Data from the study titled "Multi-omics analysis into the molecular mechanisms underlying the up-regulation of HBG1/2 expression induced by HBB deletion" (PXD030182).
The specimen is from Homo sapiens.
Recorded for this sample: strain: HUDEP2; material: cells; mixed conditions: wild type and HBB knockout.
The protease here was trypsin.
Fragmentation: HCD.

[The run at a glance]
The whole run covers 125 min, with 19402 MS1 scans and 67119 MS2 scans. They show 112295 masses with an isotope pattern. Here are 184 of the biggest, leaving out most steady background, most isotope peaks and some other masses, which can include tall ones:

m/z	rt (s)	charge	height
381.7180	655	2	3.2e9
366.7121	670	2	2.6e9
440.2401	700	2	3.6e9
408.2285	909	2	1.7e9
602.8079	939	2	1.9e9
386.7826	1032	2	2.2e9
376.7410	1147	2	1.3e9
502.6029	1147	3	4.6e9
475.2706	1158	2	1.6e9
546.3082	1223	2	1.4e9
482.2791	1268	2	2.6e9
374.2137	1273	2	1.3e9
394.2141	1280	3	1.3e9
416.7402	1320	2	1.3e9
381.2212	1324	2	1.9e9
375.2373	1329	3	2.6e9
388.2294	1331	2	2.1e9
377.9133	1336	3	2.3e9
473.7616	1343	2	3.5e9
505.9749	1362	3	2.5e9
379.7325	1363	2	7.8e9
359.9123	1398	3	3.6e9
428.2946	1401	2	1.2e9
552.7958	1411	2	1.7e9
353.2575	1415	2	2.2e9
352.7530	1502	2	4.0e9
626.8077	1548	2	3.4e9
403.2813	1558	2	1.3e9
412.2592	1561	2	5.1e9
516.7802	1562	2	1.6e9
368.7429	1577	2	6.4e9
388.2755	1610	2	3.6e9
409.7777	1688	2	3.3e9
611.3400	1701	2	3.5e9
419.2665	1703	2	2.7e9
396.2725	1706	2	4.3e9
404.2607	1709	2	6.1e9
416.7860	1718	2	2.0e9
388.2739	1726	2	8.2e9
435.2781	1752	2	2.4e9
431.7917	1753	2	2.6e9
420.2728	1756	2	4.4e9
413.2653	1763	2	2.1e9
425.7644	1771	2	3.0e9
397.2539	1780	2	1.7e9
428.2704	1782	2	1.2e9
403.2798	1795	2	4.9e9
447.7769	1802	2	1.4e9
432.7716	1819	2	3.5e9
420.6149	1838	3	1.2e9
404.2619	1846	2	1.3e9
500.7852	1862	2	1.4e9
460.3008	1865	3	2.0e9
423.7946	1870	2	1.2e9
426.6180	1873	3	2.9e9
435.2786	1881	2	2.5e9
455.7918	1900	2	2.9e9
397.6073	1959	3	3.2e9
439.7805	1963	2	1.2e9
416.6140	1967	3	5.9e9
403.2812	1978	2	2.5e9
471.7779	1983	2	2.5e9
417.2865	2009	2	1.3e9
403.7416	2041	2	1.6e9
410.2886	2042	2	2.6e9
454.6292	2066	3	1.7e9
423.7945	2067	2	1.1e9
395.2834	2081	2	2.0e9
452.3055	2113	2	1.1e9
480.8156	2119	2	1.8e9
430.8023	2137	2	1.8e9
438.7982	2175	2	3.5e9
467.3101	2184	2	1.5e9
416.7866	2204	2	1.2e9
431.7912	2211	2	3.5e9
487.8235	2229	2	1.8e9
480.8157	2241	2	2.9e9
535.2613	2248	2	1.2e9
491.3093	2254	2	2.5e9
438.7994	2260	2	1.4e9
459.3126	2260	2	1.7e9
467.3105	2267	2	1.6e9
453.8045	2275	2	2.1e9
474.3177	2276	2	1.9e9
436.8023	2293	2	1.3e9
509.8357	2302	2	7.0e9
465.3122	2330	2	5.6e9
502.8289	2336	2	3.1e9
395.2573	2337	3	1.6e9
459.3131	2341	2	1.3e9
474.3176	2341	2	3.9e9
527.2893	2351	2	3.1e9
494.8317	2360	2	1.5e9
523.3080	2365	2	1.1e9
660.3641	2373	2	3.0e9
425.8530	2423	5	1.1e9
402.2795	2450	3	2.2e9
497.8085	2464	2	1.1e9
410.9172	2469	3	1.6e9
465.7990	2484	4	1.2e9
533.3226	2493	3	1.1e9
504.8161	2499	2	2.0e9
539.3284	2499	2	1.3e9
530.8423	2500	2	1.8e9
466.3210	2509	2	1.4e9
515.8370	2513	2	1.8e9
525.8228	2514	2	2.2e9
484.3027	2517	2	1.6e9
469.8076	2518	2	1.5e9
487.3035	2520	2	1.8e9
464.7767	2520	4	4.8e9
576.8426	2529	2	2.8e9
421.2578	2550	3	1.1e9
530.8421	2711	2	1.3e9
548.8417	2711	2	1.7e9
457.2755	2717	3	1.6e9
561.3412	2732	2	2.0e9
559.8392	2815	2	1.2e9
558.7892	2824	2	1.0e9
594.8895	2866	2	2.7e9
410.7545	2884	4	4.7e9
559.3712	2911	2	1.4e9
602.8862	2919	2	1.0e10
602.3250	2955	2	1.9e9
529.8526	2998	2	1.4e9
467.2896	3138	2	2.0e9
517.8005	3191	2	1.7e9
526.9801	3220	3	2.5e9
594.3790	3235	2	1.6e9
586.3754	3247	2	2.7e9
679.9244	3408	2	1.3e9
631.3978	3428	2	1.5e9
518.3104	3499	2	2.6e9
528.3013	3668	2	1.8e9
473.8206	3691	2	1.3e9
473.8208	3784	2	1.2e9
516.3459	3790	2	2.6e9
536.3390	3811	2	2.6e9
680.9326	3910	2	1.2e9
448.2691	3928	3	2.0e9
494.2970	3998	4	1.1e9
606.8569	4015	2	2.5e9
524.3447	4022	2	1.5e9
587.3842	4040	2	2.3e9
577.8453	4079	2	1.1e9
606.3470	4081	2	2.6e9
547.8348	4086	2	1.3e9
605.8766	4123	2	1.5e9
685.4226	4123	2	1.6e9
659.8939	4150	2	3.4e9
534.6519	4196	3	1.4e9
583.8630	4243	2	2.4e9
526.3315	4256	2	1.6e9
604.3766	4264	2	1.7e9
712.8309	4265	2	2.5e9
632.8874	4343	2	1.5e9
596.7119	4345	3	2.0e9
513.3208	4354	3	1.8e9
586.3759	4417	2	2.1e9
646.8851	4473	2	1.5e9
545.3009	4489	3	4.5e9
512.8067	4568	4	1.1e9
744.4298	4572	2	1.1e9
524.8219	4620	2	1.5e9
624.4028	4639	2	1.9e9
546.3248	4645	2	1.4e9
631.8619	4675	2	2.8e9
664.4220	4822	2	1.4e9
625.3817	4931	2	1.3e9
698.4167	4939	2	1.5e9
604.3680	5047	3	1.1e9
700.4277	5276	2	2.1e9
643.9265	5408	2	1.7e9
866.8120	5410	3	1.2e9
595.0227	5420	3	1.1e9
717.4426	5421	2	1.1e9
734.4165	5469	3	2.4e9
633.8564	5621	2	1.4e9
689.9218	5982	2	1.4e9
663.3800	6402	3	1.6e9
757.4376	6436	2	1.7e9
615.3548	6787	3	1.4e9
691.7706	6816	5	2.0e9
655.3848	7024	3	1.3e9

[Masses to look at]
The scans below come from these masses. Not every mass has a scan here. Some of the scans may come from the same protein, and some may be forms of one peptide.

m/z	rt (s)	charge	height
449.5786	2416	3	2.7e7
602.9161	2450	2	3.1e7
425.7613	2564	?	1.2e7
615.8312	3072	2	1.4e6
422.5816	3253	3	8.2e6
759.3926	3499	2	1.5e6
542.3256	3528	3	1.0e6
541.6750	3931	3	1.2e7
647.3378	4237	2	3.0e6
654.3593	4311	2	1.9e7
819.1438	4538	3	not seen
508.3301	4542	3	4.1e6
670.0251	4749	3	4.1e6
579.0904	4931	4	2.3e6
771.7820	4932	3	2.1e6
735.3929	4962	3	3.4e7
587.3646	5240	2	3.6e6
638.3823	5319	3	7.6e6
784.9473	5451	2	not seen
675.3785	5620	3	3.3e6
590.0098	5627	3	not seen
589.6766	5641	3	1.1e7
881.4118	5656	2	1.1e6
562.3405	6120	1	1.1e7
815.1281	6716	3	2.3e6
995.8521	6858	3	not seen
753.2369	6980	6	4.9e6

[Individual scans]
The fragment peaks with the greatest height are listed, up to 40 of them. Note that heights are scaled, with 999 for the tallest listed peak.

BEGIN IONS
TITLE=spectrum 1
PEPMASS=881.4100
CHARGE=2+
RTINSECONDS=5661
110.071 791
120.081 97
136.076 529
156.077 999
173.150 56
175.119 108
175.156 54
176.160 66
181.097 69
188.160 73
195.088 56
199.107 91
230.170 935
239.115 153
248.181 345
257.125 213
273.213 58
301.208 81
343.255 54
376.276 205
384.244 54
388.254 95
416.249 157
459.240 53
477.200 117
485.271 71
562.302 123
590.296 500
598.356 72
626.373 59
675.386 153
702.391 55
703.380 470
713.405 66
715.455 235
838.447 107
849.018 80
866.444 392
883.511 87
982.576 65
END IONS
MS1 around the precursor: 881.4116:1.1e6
Labelled peaks:
  110.071 imm. H
  136.076 imm. Y
  156.077 y1
  181.097 internal PT-H2O
  199.107 internal PT
  230.170 whole tag
  239.115 y2-H2O
  257.125 y2
  388.254 a1
  416.249 b1
  477.200 internal PTYD
  562.302 a2
  590.296 b2
  675.386 a3
  703.380 b3
  838.447 a4
  866.444 b4
Likeliest peptide: [+229.1629]-WC[+71.0371]IYPTYDYTH (65%)
From: Glutamine--tRNA ligase (QARS1, P47897), if the peptide is right

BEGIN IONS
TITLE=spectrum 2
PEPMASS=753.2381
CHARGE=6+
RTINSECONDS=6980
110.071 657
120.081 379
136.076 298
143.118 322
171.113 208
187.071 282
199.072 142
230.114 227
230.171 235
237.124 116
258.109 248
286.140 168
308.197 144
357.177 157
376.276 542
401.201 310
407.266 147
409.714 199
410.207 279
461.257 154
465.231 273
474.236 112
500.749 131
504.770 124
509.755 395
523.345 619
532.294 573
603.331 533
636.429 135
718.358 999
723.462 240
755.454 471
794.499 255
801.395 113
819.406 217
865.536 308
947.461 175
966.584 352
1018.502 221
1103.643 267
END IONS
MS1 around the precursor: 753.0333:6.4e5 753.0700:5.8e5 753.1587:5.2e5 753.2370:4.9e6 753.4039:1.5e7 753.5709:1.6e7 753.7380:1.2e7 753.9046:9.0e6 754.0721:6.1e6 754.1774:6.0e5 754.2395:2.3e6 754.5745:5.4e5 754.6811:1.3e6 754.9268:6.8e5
Labelled peaks:
  110.071 imm. H
  120.081 imm. F
  136.076 imm. Y
  143.118 internal AV-CO
  171.113 internal AV
  187.071 internal AD
  230.114 internal TQ
  230.171 whole tag
  258.109 internal AAD
  286.140 internal VAD
  308.197 internal PPL
  357.177 internal ELN
  376.276 y1
  407.266 internal PPLV
  461.257 b3
  523.345 y2
  532.294 b4
  603.331 b5
  636.429 y3
  718.358 b6
  723.462 y4
  755.454 y12++
  794.499 y5
  801.395 b7-H2O
  819.406 b7
  865.536 y6
  947.461 b8
  966.584 y7
  1018.502 b9
  1103.643 y8
Likeliest peptide: (tmt)-SGSAADTQAVADAVTYQLGFHSIELNEPPLVHTAASLFK(tmt) (90%)
From: Proteasome subunit beta type-6 (PSMB6, P28072)

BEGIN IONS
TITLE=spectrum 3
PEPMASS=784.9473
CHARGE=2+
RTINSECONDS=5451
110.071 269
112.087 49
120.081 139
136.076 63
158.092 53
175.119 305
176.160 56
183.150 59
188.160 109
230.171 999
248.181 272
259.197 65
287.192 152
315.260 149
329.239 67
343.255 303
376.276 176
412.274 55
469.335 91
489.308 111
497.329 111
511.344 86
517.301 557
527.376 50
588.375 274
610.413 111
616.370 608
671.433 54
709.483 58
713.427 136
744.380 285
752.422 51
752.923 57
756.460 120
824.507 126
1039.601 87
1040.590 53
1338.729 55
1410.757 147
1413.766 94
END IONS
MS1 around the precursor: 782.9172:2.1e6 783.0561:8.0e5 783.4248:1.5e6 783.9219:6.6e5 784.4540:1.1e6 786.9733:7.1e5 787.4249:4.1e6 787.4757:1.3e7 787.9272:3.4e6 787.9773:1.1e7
Labelled peaks:
  112.087 imm. R-NH3
  158.092 y1-NH3
  175.119 y1
  230.171 whole tag
  259.197 a1
  287.192 b1
  469.335 a3
  497.329 b3
  610.413 b4
  709.483 b5
  744.380 y7
  824.507 b6
  1039.601 b9
Likeliest peptide: (tmt)-GPILVDTGGPWAR as its M+1 isotope (99%)
From: Metallo-beta-lactamase domain-containing protein 1 (MBLAC1, A4D2B0)

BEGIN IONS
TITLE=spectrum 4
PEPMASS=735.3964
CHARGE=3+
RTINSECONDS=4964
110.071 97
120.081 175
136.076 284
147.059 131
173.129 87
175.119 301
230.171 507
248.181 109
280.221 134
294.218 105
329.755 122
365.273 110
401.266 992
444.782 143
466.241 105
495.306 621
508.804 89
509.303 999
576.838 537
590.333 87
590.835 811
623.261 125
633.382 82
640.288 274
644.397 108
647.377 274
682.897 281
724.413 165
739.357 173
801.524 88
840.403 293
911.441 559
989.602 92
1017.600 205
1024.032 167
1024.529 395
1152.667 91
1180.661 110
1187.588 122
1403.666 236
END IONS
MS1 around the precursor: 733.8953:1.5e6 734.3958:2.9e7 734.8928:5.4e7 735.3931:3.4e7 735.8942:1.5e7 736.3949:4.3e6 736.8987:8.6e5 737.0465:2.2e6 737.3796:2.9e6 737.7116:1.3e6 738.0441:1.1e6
Labelled peaks:
  120.081 imm. F
  136.076 imm. Y
  175.119 y1
  230.171 whole tag
  294.218 b1++
  401.266 b3++
  444.782 b4++
  466.241 y4
  509.303 b5++
  590.835 b6++
  623.261 y5-NH3
  640.288 y5
  647.377 b7++
  682.897 b8++
  724.413 b9-H2O++
  739.357 y6
  801.524 b3
  840.403 y7
  911.441 y8
  989.602 a5
  1017.600 b5
  1024.529 y9
  1152.667 a6
  1180.661 b6
  1187.588 y10
  1403.666 y12
Likeliest peptide: [+229.1629]-K[+229.1629]VDSEYIATVC[+71.0371]GSFR (90%)
From: DNA polymerase beta (POLB, P06746)

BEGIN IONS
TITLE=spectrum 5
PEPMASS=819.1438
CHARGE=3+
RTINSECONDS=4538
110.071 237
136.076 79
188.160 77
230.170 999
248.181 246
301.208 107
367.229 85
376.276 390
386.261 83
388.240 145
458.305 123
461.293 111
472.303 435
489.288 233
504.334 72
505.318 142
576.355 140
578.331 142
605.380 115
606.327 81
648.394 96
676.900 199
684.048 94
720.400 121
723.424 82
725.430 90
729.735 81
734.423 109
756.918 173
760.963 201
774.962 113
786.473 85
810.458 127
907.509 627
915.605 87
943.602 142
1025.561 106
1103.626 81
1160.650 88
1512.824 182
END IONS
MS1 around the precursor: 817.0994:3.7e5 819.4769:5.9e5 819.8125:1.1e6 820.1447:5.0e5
Labelled peaks:
  230.170 whole tag
  301.208 b1
  376.276 y1
  388.240 b2
  461.293 a3
  472.303 b5++
  489.288 b3
  505.318 y2
  576.355 y3
  648.394 b9++
  676.900 b10++
  723.424 y4
  725.430 b11++
  756.918 y13++
  774.962 b12++
  810.458 y5
  907.509 y6
  915.605 a5
  943.602 b5
  1103.626 y8
  1160.650 y9
  1512.824 y13
Likeliest peptide: (tmt)-ASTPK(tmt)PPGTGPVPSFAEK(tmt) (99%)
From: ATP-dependent DNA helicase Q4 (RECQL4, O94761)

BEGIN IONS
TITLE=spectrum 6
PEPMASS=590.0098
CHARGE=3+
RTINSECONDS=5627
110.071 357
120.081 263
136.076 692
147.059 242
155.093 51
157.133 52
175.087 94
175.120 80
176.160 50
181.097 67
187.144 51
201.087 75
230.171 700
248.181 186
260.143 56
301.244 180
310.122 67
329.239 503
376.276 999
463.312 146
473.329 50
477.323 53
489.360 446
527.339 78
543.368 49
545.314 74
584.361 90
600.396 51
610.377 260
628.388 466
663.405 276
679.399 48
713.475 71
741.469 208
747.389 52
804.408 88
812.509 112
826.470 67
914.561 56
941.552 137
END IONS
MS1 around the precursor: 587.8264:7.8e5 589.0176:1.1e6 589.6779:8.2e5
Labelled peaks:
  136.076 imm. Y
  201.087 internal AE
  230.171 whole tag
  301.244 a1
  329.239 b1
  376.276 y1
  489.360 y2
  527.339 b3
  600.396 a4
  610.377 b4-H2O
  628.388 b4
  663.405 y3
  713.475 a5
  741.469 b5
  812.509 b6
  826.470 y4
  941.552 b7
Likeliest peptide: [+229.1629]-VPTTLAEYC[+71.0371]IK[+229.1629] as its M+1 isotope (90%)
From: Ubiquitin-conjugating enzyme E2 R2 (UBE2R2, Q712K3)

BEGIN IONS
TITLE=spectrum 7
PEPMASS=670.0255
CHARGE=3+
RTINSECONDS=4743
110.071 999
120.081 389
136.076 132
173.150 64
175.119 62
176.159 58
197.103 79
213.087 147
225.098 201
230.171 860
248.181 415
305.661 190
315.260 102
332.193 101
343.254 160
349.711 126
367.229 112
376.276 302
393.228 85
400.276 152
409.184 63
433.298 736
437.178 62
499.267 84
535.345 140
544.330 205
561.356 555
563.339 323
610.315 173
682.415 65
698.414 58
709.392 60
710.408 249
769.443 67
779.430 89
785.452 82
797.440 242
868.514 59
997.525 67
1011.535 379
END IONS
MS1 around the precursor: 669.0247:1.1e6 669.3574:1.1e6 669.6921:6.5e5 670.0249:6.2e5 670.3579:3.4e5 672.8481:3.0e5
Labelled peaks:
  110.071 imm. H
  120.081 imm. F
  136.076 imm. Y
  197.103 internal SH-CO
  213.087 internal DP
  225.098 internal SH
  230.171 whole tag
  315.260 a1
  343.254 b1
  349.711 y4++
  376.276 y1
  393.228 y5++
  400.276 b2
  433.298 y2
  437.178 internal PDSH
  499.267 y7++
  535.345 a3
  544.330 y3-NH3
  561.356 y3
  563.339 b3
  682.415 a4
  698.414 y4
  710.408 b4
  769.443 a5
  779.430 b5-H2O
  785.452 y5
  797.440 b5
  997.525 y7
  1011.535 b7
Likeliest peptide: (tmt)-LGYFSVDPDSHQGK(tmt) (99%)
From: Glutamine--tRNA ligase (QARS1, P47897)

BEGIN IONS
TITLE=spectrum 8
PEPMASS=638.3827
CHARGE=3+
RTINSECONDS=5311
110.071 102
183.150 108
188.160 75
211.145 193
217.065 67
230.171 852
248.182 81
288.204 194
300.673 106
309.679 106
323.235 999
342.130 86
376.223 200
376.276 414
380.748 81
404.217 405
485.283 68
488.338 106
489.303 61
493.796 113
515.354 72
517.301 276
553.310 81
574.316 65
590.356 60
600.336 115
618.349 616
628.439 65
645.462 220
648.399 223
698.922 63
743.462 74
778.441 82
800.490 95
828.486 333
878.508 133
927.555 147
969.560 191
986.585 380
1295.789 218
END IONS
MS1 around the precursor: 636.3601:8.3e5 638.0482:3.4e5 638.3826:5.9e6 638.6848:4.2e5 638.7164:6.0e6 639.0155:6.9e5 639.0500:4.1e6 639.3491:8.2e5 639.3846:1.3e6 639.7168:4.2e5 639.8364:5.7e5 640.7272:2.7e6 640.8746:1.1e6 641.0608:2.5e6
Labelled peaks:
  183.150 internal PL-CO
  211.145 internal PL
  230.171 whole tag
  323.235 y3++
  342.130 internal PED
  376.223 a1
  376.276 y1
  380.748 y4++
  404.217 b1
  485.283 y6-NH3++
  489.303 a2
  493.796 y6++
  515.354 y2-NH3
  517.301 b2
  590.356 a3
  600.336 b3-H2O
  618.349 b3
  628.439 y3-NH3
  645.462 y3
  648.399 y9++
  698.922 y10++
  743.462 y4-NH3
  800.490 a5
  828.486 b5
  927.555 b6
  969.560 y6-NH3
  986.585 y6
  1295.789 y9
Likeliest peptide: [+229.1629]-C[+71.0371]LTPLVPEDLRK[+229.1629] (90%)
From: Double-strand-break repair protein rad21 homolog (RAD21, O60216)

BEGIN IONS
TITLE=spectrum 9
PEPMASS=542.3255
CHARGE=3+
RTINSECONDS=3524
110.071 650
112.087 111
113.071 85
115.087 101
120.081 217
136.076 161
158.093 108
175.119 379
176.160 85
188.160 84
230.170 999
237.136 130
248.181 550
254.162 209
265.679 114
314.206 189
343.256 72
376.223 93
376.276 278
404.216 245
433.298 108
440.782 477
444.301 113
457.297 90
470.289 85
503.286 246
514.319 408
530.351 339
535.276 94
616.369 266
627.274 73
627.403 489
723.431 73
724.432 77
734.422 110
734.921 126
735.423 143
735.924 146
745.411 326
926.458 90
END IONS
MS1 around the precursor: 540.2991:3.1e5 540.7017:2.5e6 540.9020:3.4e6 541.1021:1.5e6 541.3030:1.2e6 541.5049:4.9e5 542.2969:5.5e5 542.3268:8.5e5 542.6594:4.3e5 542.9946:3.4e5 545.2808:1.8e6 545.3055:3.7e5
Labelled peaks:
  112.087 imm. R-NH3
  230.170 whole tag
  265.679 y3++
  314.206 y4++
  376.223 a1
  376.276 y1
  404.216 b1
  433.298 y2
  440.782 y6++
  503.286 b2
  530.351 y3
  616.369 b3
  627.403 y4
  745.411 b4
Likeliest peptide: [+229.1629]-C[+71.0371]VLEPRPPGK[+229.1629] (90%)
From: Peptidyl-tRNA hydrolase (PTRH1, Q86Y79)

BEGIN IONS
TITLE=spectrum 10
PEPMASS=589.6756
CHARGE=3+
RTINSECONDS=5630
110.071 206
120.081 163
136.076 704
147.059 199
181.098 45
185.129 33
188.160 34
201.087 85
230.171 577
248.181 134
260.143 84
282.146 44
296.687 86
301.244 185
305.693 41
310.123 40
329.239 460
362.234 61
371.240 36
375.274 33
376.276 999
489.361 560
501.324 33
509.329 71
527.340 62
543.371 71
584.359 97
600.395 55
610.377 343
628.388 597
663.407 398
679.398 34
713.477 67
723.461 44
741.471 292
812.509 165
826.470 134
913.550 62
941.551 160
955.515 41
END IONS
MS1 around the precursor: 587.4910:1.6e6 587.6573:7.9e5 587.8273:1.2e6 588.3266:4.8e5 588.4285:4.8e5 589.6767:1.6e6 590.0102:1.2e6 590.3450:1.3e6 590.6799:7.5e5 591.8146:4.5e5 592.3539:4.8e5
Labelled peaks:
  136.076 imm. Y
  185.129 internal LA
  201.087 internal AE
  230.171 whole tag
  301.244 a1
  329.239 b1
  376.276 y1
  489.361 y2
  509.329 b3-H2O
  527.340 b3
  600.395 a4
  610.377 b4-H2O
  628.388 b4
  663.407 y3
  713.477 a5
  723.461 b5-H2O
  741.471 b5
  812.509 b6
  826.470 y4
  941.551 b7
  955.515 y5
Likeliest peptide: [+229.1629]-VPTTLAEYC[+71.0371]IK[+229.1629] (90%)
From: Ubiquitin-conjugating enzyme E2 R2 (UBE2R2, Q712K3)

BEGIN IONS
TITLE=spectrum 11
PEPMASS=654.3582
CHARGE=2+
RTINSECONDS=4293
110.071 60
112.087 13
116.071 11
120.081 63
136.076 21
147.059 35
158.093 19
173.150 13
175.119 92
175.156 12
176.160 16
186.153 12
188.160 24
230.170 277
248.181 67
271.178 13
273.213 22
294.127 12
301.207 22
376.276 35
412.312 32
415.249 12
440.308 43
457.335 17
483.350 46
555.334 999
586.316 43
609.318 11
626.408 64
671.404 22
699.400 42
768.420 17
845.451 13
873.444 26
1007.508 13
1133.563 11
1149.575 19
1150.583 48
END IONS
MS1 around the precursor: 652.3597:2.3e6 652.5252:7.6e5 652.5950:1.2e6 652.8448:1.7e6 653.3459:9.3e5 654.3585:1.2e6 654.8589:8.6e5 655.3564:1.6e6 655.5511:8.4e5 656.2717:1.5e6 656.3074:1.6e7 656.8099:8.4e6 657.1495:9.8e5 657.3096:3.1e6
Labelled peaks:
  112.087 imm. R-NH3
  120.081 imm. F
  158.093 y1-NH3
  175.119 y1
  230.170 whole tag
  271.178 y2-NH3
  273.213 a1
  301.207 b1
  415.249 b2
  586.316 b4
  609.318 y4
  671.404 a5
  699.400 b5
  845.451 a6
  873.444 b6
  1007.508 y8
Likeliest peptide: [+229.1629]-ANNGIC[+71.0371]FLR (90%)
From: Glutamine--tRNA ligase (QARS1, P47897)

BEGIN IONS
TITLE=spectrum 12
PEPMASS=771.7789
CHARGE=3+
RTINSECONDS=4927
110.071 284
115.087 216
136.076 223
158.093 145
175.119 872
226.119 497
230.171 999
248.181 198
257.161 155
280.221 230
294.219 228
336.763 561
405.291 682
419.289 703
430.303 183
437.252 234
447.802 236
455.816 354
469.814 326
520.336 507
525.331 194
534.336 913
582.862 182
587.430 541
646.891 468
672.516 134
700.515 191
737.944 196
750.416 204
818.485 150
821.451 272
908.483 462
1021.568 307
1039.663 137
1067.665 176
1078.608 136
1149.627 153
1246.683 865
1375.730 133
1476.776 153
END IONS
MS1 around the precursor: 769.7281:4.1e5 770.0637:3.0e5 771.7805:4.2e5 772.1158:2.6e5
Labelled peaks:
  110.071 imm. H
  136.076 imm. Y
  158.093 y1-NH3
  175.119 y1
  226.119 internal PQ
  230.171 whole tag
  257.161 y2-NH3
  294.219 b1++
  419.289 b3++
  437.252 y3
  469.814 b4++
  525.331 b5-H2O++
  534.336 b5++
  582.862 b6++
  587.430 b1
  646.891 b7++
  672.516 a2
  700.515 b2
  737.944 b9-H2O++
  750.416 y6
  821.451 y7
  908.483 y8
  1021.568 y9
  1039.663 a5
  1067.665 b5
  1149.627 y10
  1246.683 y11
  1375.730 y12
  1476.776 y13
Likeliest peptide: (tmt)-K(tmt)IHTEPQLSAALEYVR (90%)
From: Glutamine--tRNA ligase (QARS1, P47897)

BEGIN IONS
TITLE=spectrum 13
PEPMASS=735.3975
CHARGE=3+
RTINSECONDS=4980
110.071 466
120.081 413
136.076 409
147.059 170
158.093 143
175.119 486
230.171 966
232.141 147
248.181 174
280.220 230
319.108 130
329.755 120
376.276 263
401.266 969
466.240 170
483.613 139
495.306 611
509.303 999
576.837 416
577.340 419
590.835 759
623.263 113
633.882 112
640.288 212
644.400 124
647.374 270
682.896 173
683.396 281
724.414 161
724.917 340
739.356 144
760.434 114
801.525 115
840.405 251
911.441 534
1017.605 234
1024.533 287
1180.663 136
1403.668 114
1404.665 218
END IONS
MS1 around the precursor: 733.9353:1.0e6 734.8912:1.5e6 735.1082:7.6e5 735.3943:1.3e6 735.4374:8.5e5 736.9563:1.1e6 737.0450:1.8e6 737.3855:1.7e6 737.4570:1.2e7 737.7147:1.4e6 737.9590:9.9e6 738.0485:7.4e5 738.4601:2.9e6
Same precursor as scan 4 and at about the same time. Recurring here: scan 4's y1, y4, y5, y6, y7, y8, y9 and y12.
Labelled peaks:
  120.081 imm. F
  136.076 imm. Y
  158.093 y1-NH3
  175.119 y1
  230.171 whole tag
  319.108 internal C[+71.0371]GS
  401.266 b3++
  466.240 y4
  509.303 b5++
  590.835 b6++
  623.263 y5-NH3
  640.288 y5
  647.374 b7++
  682.896 b8++
  683.396 b8++ 13C
  724.414 b9-H2O++
  739.356 y6
  801.525 b3
  840.405 y7
  911.441 y8
  1017.605 b5
  1024.533 y9
  1180.663 b6
  1403.668 y12
Likeliest peptide: [+229.1629]-K[+229.1629]VDSEYIATVC[+71.0371]GSFR (90%)
From: DNA polymerase beta (POLB, P06746)

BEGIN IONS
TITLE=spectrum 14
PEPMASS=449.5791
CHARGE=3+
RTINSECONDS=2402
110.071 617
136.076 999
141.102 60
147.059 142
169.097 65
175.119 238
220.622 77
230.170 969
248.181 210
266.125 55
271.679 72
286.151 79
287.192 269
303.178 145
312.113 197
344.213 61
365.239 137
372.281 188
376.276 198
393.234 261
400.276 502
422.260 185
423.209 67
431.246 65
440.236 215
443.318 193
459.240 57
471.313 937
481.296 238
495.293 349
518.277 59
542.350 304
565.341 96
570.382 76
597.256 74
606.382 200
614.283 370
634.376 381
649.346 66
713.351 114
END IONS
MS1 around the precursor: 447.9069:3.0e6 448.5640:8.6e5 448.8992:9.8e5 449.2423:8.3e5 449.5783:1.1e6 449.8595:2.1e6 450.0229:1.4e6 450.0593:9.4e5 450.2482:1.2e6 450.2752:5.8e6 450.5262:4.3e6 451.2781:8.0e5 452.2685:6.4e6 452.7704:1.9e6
Labelled peaks:
  110.071 imm. H
  136.076 imm. Y
  175.119 y1
  220.622 y3++
  230.170 whole tag
  266.125 internal HQ
  286.151 y2-NH3
  287.192 b1
  303.178 y2
  312.113 internal C[+71.0371]H
  372.281 a2
  400.276 b2
  423.209 y3-NH3
  440.236 y3
  443.318 a3
  471.313 b3
  597.256 y4-NH3
  606.382 a4
  614.283 y4
  634.376 b4
  713.351 y5
Likeliest peptide: [+229.1629]-GLAYVC[+71.0371]HQR (90%)
From: Glutamine--tRNA ligase (QARS1, P47897)

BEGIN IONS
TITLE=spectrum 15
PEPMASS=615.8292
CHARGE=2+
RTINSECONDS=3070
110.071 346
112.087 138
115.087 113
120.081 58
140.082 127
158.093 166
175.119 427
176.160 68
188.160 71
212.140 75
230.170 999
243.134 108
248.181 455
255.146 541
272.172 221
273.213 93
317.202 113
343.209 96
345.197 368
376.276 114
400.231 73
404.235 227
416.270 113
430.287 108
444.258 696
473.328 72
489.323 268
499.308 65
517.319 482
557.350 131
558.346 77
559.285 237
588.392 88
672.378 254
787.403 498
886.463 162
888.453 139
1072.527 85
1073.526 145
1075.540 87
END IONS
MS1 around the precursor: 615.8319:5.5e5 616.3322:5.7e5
Labelled peaks:
  112.087 imm. R-NH3
  158.093 y1-NH3
  175.119 y1
  230.170 whole tag
  255.146 y2-NH3
  272.172 y2
  317.202 a1
  343.209 y3
  345.197 b1
  416.270 a2
  557.350 b3
  559.285 y5
  672.378 b4
  787.403 b5
  886.463 y8
  888.453 b6
Likeliest peptide: (tmt)-DVLN(deam)DTAPR (98%)
From: Glutamine--tRNA ligase (QARS1, P47897)

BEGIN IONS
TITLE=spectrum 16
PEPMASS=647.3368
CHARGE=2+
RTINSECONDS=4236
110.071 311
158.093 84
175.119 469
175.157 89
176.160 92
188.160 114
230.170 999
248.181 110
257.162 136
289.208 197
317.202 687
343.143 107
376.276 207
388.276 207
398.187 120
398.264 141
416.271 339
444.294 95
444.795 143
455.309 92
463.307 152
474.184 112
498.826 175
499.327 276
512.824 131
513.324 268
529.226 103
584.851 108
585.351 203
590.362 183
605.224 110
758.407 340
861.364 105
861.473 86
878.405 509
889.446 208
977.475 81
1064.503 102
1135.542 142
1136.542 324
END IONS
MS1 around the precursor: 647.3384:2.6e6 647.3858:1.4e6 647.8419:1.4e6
Labelled peaks:
  158.093 y1-NH3
  175.119 y1
  230.170 whole tag
  257.162 y2-NH3
  289.208 a1
  317.202 b1
  343.143 internal PMGG
  388.276 a2
  398.264 b2-H2O
  416.271 b2
  474.184 internal PMGGM
  513.324 b3
  605.224 internal PMGGMM
  758.407 b6
  878.405 y8
  889.446 b7
  977.475 y9
Likeliest peptide: (tmt)-SVPMGGMMVR (99%)
From: Proteasome subunit beta type-6 (PSMB6, P28072)

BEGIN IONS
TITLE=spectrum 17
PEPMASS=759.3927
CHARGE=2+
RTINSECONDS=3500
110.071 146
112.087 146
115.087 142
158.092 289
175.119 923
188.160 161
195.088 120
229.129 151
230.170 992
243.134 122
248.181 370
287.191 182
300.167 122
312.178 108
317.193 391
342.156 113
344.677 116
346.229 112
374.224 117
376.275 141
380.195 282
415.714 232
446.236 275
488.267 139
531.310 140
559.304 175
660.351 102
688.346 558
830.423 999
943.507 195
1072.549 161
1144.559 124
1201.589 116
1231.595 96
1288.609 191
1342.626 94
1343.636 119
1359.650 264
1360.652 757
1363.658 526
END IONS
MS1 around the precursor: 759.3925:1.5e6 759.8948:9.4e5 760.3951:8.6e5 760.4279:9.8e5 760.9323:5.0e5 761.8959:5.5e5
Labelled peaks:
  112.087 imm. R-NH3
  158.092 y1-NH3
  175.119 y1
  229.129 y2-NH3
  230.170 whole tag
  243.134 internal LE
  287.191 b1
  300.167 y3-NH3
  317.193 y3
  346.229 a2
  374.224 b2
  446.236 y4
  488.267 b4
  531.310 a5
  559.304 b5
  660.351 a6
  688.346 b6
  830.423 b8
  943.507 b9
  1072.549 b10
  1144.559 y12
  1201.589 b11
  1231.595 y13
Likeliest peptide: (tmt)-GSGGAEAALEEAAR (99%)
From: Metallo-beta-lactamase domain-containing protein 1 (MBLAC1, A4D2B0)

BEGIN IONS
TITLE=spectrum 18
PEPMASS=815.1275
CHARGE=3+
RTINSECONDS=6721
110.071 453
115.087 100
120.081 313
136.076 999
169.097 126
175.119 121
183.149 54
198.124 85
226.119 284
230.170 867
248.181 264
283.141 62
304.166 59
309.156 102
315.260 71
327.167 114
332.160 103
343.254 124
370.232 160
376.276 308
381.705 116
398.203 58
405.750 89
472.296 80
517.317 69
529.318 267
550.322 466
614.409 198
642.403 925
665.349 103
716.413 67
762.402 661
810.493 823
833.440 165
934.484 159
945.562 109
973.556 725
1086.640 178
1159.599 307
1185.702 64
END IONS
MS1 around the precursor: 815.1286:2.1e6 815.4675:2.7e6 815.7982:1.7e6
Labelled peaks:
  136.076 imm. Y
  169.097 internal PA
  198.124 internal PQ-CO
  226.119 internal PQ
  230.170 whole tag
  309.156 internal PQT-H2O
  315.260 a1
  327.167 internal PQT
  332.160 internal PAY
  343.254 b1
  376.276 y1
  381.705 y4++
  398.203 internal PQTA
  472.296 b2
  529.318 b3
  550.322 y2
  614.409 a4
  642.403 b4
  665.349 y3
  762.402 y4
  810.493 b6
  833.440 y5
  934.484 y6
  945.562 a7
  973.556 b7
  1086.640 b8
  1159.599 y8
  1185.702 b9
Likeliest peptide: [+229.1629]-LEGIPAYIVVPQTAPDC[+71.0371]K[+229.1629] (90%)
From: Serine racemase (SRR, Q9GZT4)

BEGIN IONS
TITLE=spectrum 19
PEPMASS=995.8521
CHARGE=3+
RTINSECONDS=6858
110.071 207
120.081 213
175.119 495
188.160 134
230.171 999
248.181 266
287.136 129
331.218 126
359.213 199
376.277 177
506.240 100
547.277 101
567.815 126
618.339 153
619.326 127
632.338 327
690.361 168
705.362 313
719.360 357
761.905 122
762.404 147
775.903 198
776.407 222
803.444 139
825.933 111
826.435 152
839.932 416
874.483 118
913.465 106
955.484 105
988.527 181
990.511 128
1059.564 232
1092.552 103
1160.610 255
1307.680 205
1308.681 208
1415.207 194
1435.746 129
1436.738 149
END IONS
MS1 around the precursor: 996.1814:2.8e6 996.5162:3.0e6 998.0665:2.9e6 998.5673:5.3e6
Labelled peaks:
  120.081 imm. F
  175.119 y1
  230.171 whole tag
  287.136 y2-NH3
  331.218 a1
  359.213 b1
  506.240 y4
  547.277 b3
  567.815 b6++
  619.326 y5
  632.338 b7++
  690.361 y6
  719.360 b8++
  775.903 b9++
  776.407 b9++ 13C
  803.444 y7
  839.932 b10++
  874.483 y8
  913.465 b11++
  955.484 b12-NH3++
  988.527 y9
  990.511 b13-H2O++
  1059.564 y10
  1160.610 y11
  1307.680 y12
  1308.681 y12 13C
  1435.746 y13
  1436.738 y13 13C
Likeliest peptide: [+229.1629]-EGMTK[+229.1629]EEC[+71.0371]LQFTANALALAMER (90%)
From: Proteasome subunit beta type-6 (PSMB6, P28072)

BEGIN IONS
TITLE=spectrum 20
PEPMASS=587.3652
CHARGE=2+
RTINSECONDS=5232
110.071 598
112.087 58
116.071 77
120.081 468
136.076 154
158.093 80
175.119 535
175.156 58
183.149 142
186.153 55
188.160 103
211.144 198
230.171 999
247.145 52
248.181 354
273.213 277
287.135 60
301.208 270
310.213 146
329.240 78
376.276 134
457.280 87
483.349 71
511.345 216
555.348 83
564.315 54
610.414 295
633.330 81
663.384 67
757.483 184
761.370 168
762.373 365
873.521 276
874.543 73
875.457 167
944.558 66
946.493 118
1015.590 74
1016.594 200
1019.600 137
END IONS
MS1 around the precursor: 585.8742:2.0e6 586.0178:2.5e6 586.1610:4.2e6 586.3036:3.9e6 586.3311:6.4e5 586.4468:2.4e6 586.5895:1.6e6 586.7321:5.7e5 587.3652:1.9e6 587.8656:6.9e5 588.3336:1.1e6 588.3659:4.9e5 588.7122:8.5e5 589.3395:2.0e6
Labelled peaks:
  112.087 imm. R-NH3
  120.081 imm. F
  158.093 y1-NH3
  175.119 y1
  230.171 whole tag
  273.213 a1
  287.135 y2-NH3
  301.208 b1
  310.213 internal PIV
  457.280 internal PIVF
  483.349 a3
  511.345 b3
  564.315 y4
  610.414 b4
  663.384 y5
  757.483 b5
  873.521 y7
Likeliest peptide: (tmt)-APIVFIER (99%)
From: Glutamine--tRNA ligase (QARS1, P47897)

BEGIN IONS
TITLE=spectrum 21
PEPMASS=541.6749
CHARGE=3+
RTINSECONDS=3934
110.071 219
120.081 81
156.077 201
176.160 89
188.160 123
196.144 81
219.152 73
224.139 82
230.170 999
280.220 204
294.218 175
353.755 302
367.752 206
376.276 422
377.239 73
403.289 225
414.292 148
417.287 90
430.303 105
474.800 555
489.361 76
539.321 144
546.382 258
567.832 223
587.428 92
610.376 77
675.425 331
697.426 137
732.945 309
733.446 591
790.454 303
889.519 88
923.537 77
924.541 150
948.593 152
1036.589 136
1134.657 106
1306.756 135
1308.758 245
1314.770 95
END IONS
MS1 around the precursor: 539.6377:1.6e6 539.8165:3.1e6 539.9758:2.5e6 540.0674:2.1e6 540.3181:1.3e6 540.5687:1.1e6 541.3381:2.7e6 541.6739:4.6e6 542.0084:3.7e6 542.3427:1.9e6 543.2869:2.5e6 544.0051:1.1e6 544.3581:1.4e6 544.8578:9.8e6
Labelled peaks:
  120.081 imm. F
  230.170 whole tag
  294.218 b1++
  367.752 b2++
  376.276 y1
  417.287 b3++
  474.800 b4++
  489.361 y2
  539.321 b5++
  546.382 y3
  567.832 b6++
  587.428 b1
  675.425 y4
  790.454 y5
  889.519 y6
  948.593 b4
  1036.589 y7
  1134.657 b6
Likeliest peptide: (tmt)-K(tmt)FVDEGIK(tmt) (99%)
From: DNA polymerase beta (POLB, P06746)

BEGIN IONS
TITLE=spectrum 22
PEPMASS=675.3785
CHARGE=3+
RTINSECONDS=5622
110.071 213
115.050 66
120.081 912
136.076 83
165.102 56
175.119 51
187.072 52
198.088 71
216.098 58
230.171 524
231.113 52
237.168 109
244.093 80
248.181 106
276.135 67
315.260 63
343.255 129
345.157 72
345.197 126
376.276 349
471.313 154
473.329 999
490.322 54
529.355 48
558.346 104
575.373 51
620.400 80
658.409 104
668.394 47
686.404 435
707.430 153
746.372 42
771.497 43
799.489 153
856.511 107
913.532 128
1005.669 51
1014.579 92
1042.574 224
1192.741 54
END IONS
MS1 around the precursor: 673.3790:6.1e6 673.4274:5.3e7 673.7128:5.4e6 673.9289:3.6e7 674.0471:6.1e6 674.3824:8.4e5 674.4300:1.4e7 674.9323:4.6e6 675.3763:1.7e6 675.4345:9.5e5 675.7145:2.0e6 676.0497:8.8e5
Labelled peaks:
  115.050 internal GG
  120.081 imm. F
  187.072 internal GE
  198.088 internal QS-H2O
  216.098 internal QS
  230.171 whole tag
  237.168 y2++
  244.093 internal GGE
  276.135 internal FQ
  315.260 a1
  343.255 b1
  376.276 y1
  471.313 b2
  473.329 y2
  558.346 b3
  620.400 y3
  658.409 a4
  668.394 b4-H2O
  686.404 b4
  707.430 y4
  771.497 a5
  799.489 b5
  856.511 b6
  913.532 b7
  1014.579 a8
  1042.574 b8
Likeliest peptide: (tmt)-IQSQIGGEFQSFPK(tmt) (50%) or (tmt)-LQSQIGGEFQSFPK(tmt) (50%)
The sequence fits with Ile and with Leu.
From: Mitochondrial nicotinamide adenine dinucleotide transporter SLC25A51 (SLC25A51, Q9H1U9) (or a close relative)

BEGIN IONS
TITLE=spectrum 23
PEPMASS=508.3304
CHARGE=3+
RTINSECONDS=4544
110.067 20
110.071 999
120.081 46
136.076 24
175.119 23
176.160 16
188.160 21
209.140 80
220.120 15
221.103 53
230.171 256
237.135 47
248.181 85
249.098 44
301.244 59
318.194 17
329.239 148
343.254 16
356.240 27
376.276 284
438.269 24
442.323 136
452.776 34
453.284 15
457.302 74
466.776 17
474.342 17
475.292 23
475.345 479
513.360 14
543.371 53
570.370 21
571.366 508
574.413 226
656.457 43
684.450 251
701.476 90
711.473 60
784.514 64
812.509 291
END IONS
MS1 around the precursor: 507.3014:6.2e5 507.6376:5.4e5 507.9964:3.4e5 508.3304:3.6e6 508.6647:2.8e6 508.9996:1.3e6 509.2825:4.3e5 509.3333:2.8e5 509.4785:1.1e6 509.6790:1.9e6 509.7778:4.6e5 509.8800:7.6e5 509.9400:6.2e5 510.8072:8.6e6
Labelled peaks:
  110.071 imm. H
  209.140 internal HV-CO
  230.171 whole tag
  237.135 internal HV
  301.244 a1
  329.239 b1
  356.240 y4++
  376.276 y1
  442.323 b2
  466.776 b6-NH3++
  475.292 b6++
  475.345 y2
  543.371 a3
  571.366 b3
  574.413 y3
  656.457 a4
  684.450 b4
  711.473 y4
  784.514 a5
  812.509 b5
Likeliest peptide: (tmt)-VIELQHVVK(tmt) (99%)
From: Glutamine--tRNA ligase (QARS1, P47897)

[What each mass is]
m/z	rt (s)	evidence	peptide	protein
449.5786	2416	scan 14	[+229.1629]-GLAYVC[+71.0371]HQR	QARS1
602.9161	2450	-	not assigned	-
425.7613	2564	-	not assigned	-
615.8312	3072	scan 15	(tmt)-DVLN(deam)DTAPR	QARS1
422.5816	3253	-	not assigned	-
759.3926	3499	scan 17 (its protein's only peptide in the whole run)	(tmt)-GSGGAEAALEEAAR	MBLAC1 (rests on one peptide)
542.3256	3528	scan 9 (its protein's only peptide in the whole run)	[+229.1629]-C[+71.0371]VLEPRPPGK[+229.1629]	PTRH1 (rests on one peptide)
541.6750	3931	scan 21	(tmt)-K(tmt)FVDEGIK(tmt)	POLB
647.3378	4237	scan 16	(tmt)-SVPMGGMMVR	PSMB6
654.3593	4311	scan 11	[+229.1629]-ANNGIC[+71.0371]FLR	QARS1
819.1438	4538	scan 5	(tmt)-ASTPK(tmt)PPGTGPVPSFAEK(tmt)	RECQL4
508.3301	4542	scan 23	(tmt)-VIELQHVVK(tmt)	QARS1
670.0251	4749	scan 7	(tmt)-LGYFSVDPDSHQGK(tmt)	QARS1
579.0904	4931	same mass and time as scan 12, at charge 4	(tmt)-K(tmt)IHTEPQLSAALEYVR	QARS1
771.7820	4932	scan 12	(tmt)-K(tmt)IHTEPQLSAALEYVR	QARS1
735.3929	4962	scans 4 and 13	[+229.1629]-K[+229.1629]VDSEYIATVC[+71.0371]GSFR	POLB
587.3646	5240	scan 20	(tmt)-APIVFIER	QARS1
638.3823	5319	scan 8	[+229.1629]-C[+71.0371]LTPLVPEDLRK[+229.1629]	RAD21
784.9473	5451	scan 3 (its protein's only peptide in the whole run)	(tmt)-GPILVDTGGPWAR as its M+1 isotope	MBLAC1 (rests on one peptide)
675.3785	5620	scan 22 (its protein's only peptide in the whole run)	(tmt)-IQSQIGGEFQSFPK(tmt) (I or L uncertain)	SLC25A51 (or a close relative) (rests on one peptide)
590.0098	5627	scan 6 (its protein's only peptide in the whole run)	[+229.1629]-VPTTLAEYC[+71.0371]IK[+229.1629] as its M+1 isotope	UBE2R2 (rests on one peptide)
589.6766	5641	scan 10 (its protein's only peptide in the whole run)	[+229.1629]-VPTTLAEYC[+71.0371]IK[+229.1629]	UBE2R2 (rests on one peptide)
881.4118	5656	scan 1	[+229.1629]-WC[+71.0371]IYPTYDYTH (uncertain)	QARS1, if the peptide is right
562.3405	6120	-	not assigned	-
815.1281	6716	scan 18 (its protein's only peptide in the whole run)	[+229.1629]-LEGIPAYIVVPQTAPDC[+71.0371]K[+229.1629]	SRR (rests on one peptide)
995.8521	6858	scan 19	[+229.1629]-EGMTK[+229.1629]EEC[+71.0371]LQFTANALALAMER	PSMB6
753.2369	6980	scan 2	(tmt)-SGSAADTQAVADAVTYQLGFHSIELNEPPLVHTAASLFK(tmt)	PSMB6

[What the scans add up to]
- Scans 2, 16 and 19: 3 peptides of Proteasome subunit beta type-6 (PSMB6, P28072). These scans cover residues 80-118, 147-156 and 179-200 of its 239 residues.
- Scans 3 and 17: 2 peptides of Metallo-beta-lactamase domain-containing protein 1 (MBLAC1, A4D2B0). These scans cover residues 64-90 of its 266 residues.
- Scans 4, 13 and 21: 2 peptides of DNA polymerase beta (POLB, P06746). These scans cover residues 113-120 and 168-182 of its 335 residues.
- Scans 7, 11, 12, 14, 15, 20 and 23: 7 peptides of Glutamine--tRNA ligase (QARS1, P47897). These scans cover residues 80-95, 293-301, 353-361, 559-567, 609-616, 644-652 and 746-759 of its 775 residues. Scan 1 may belong here too.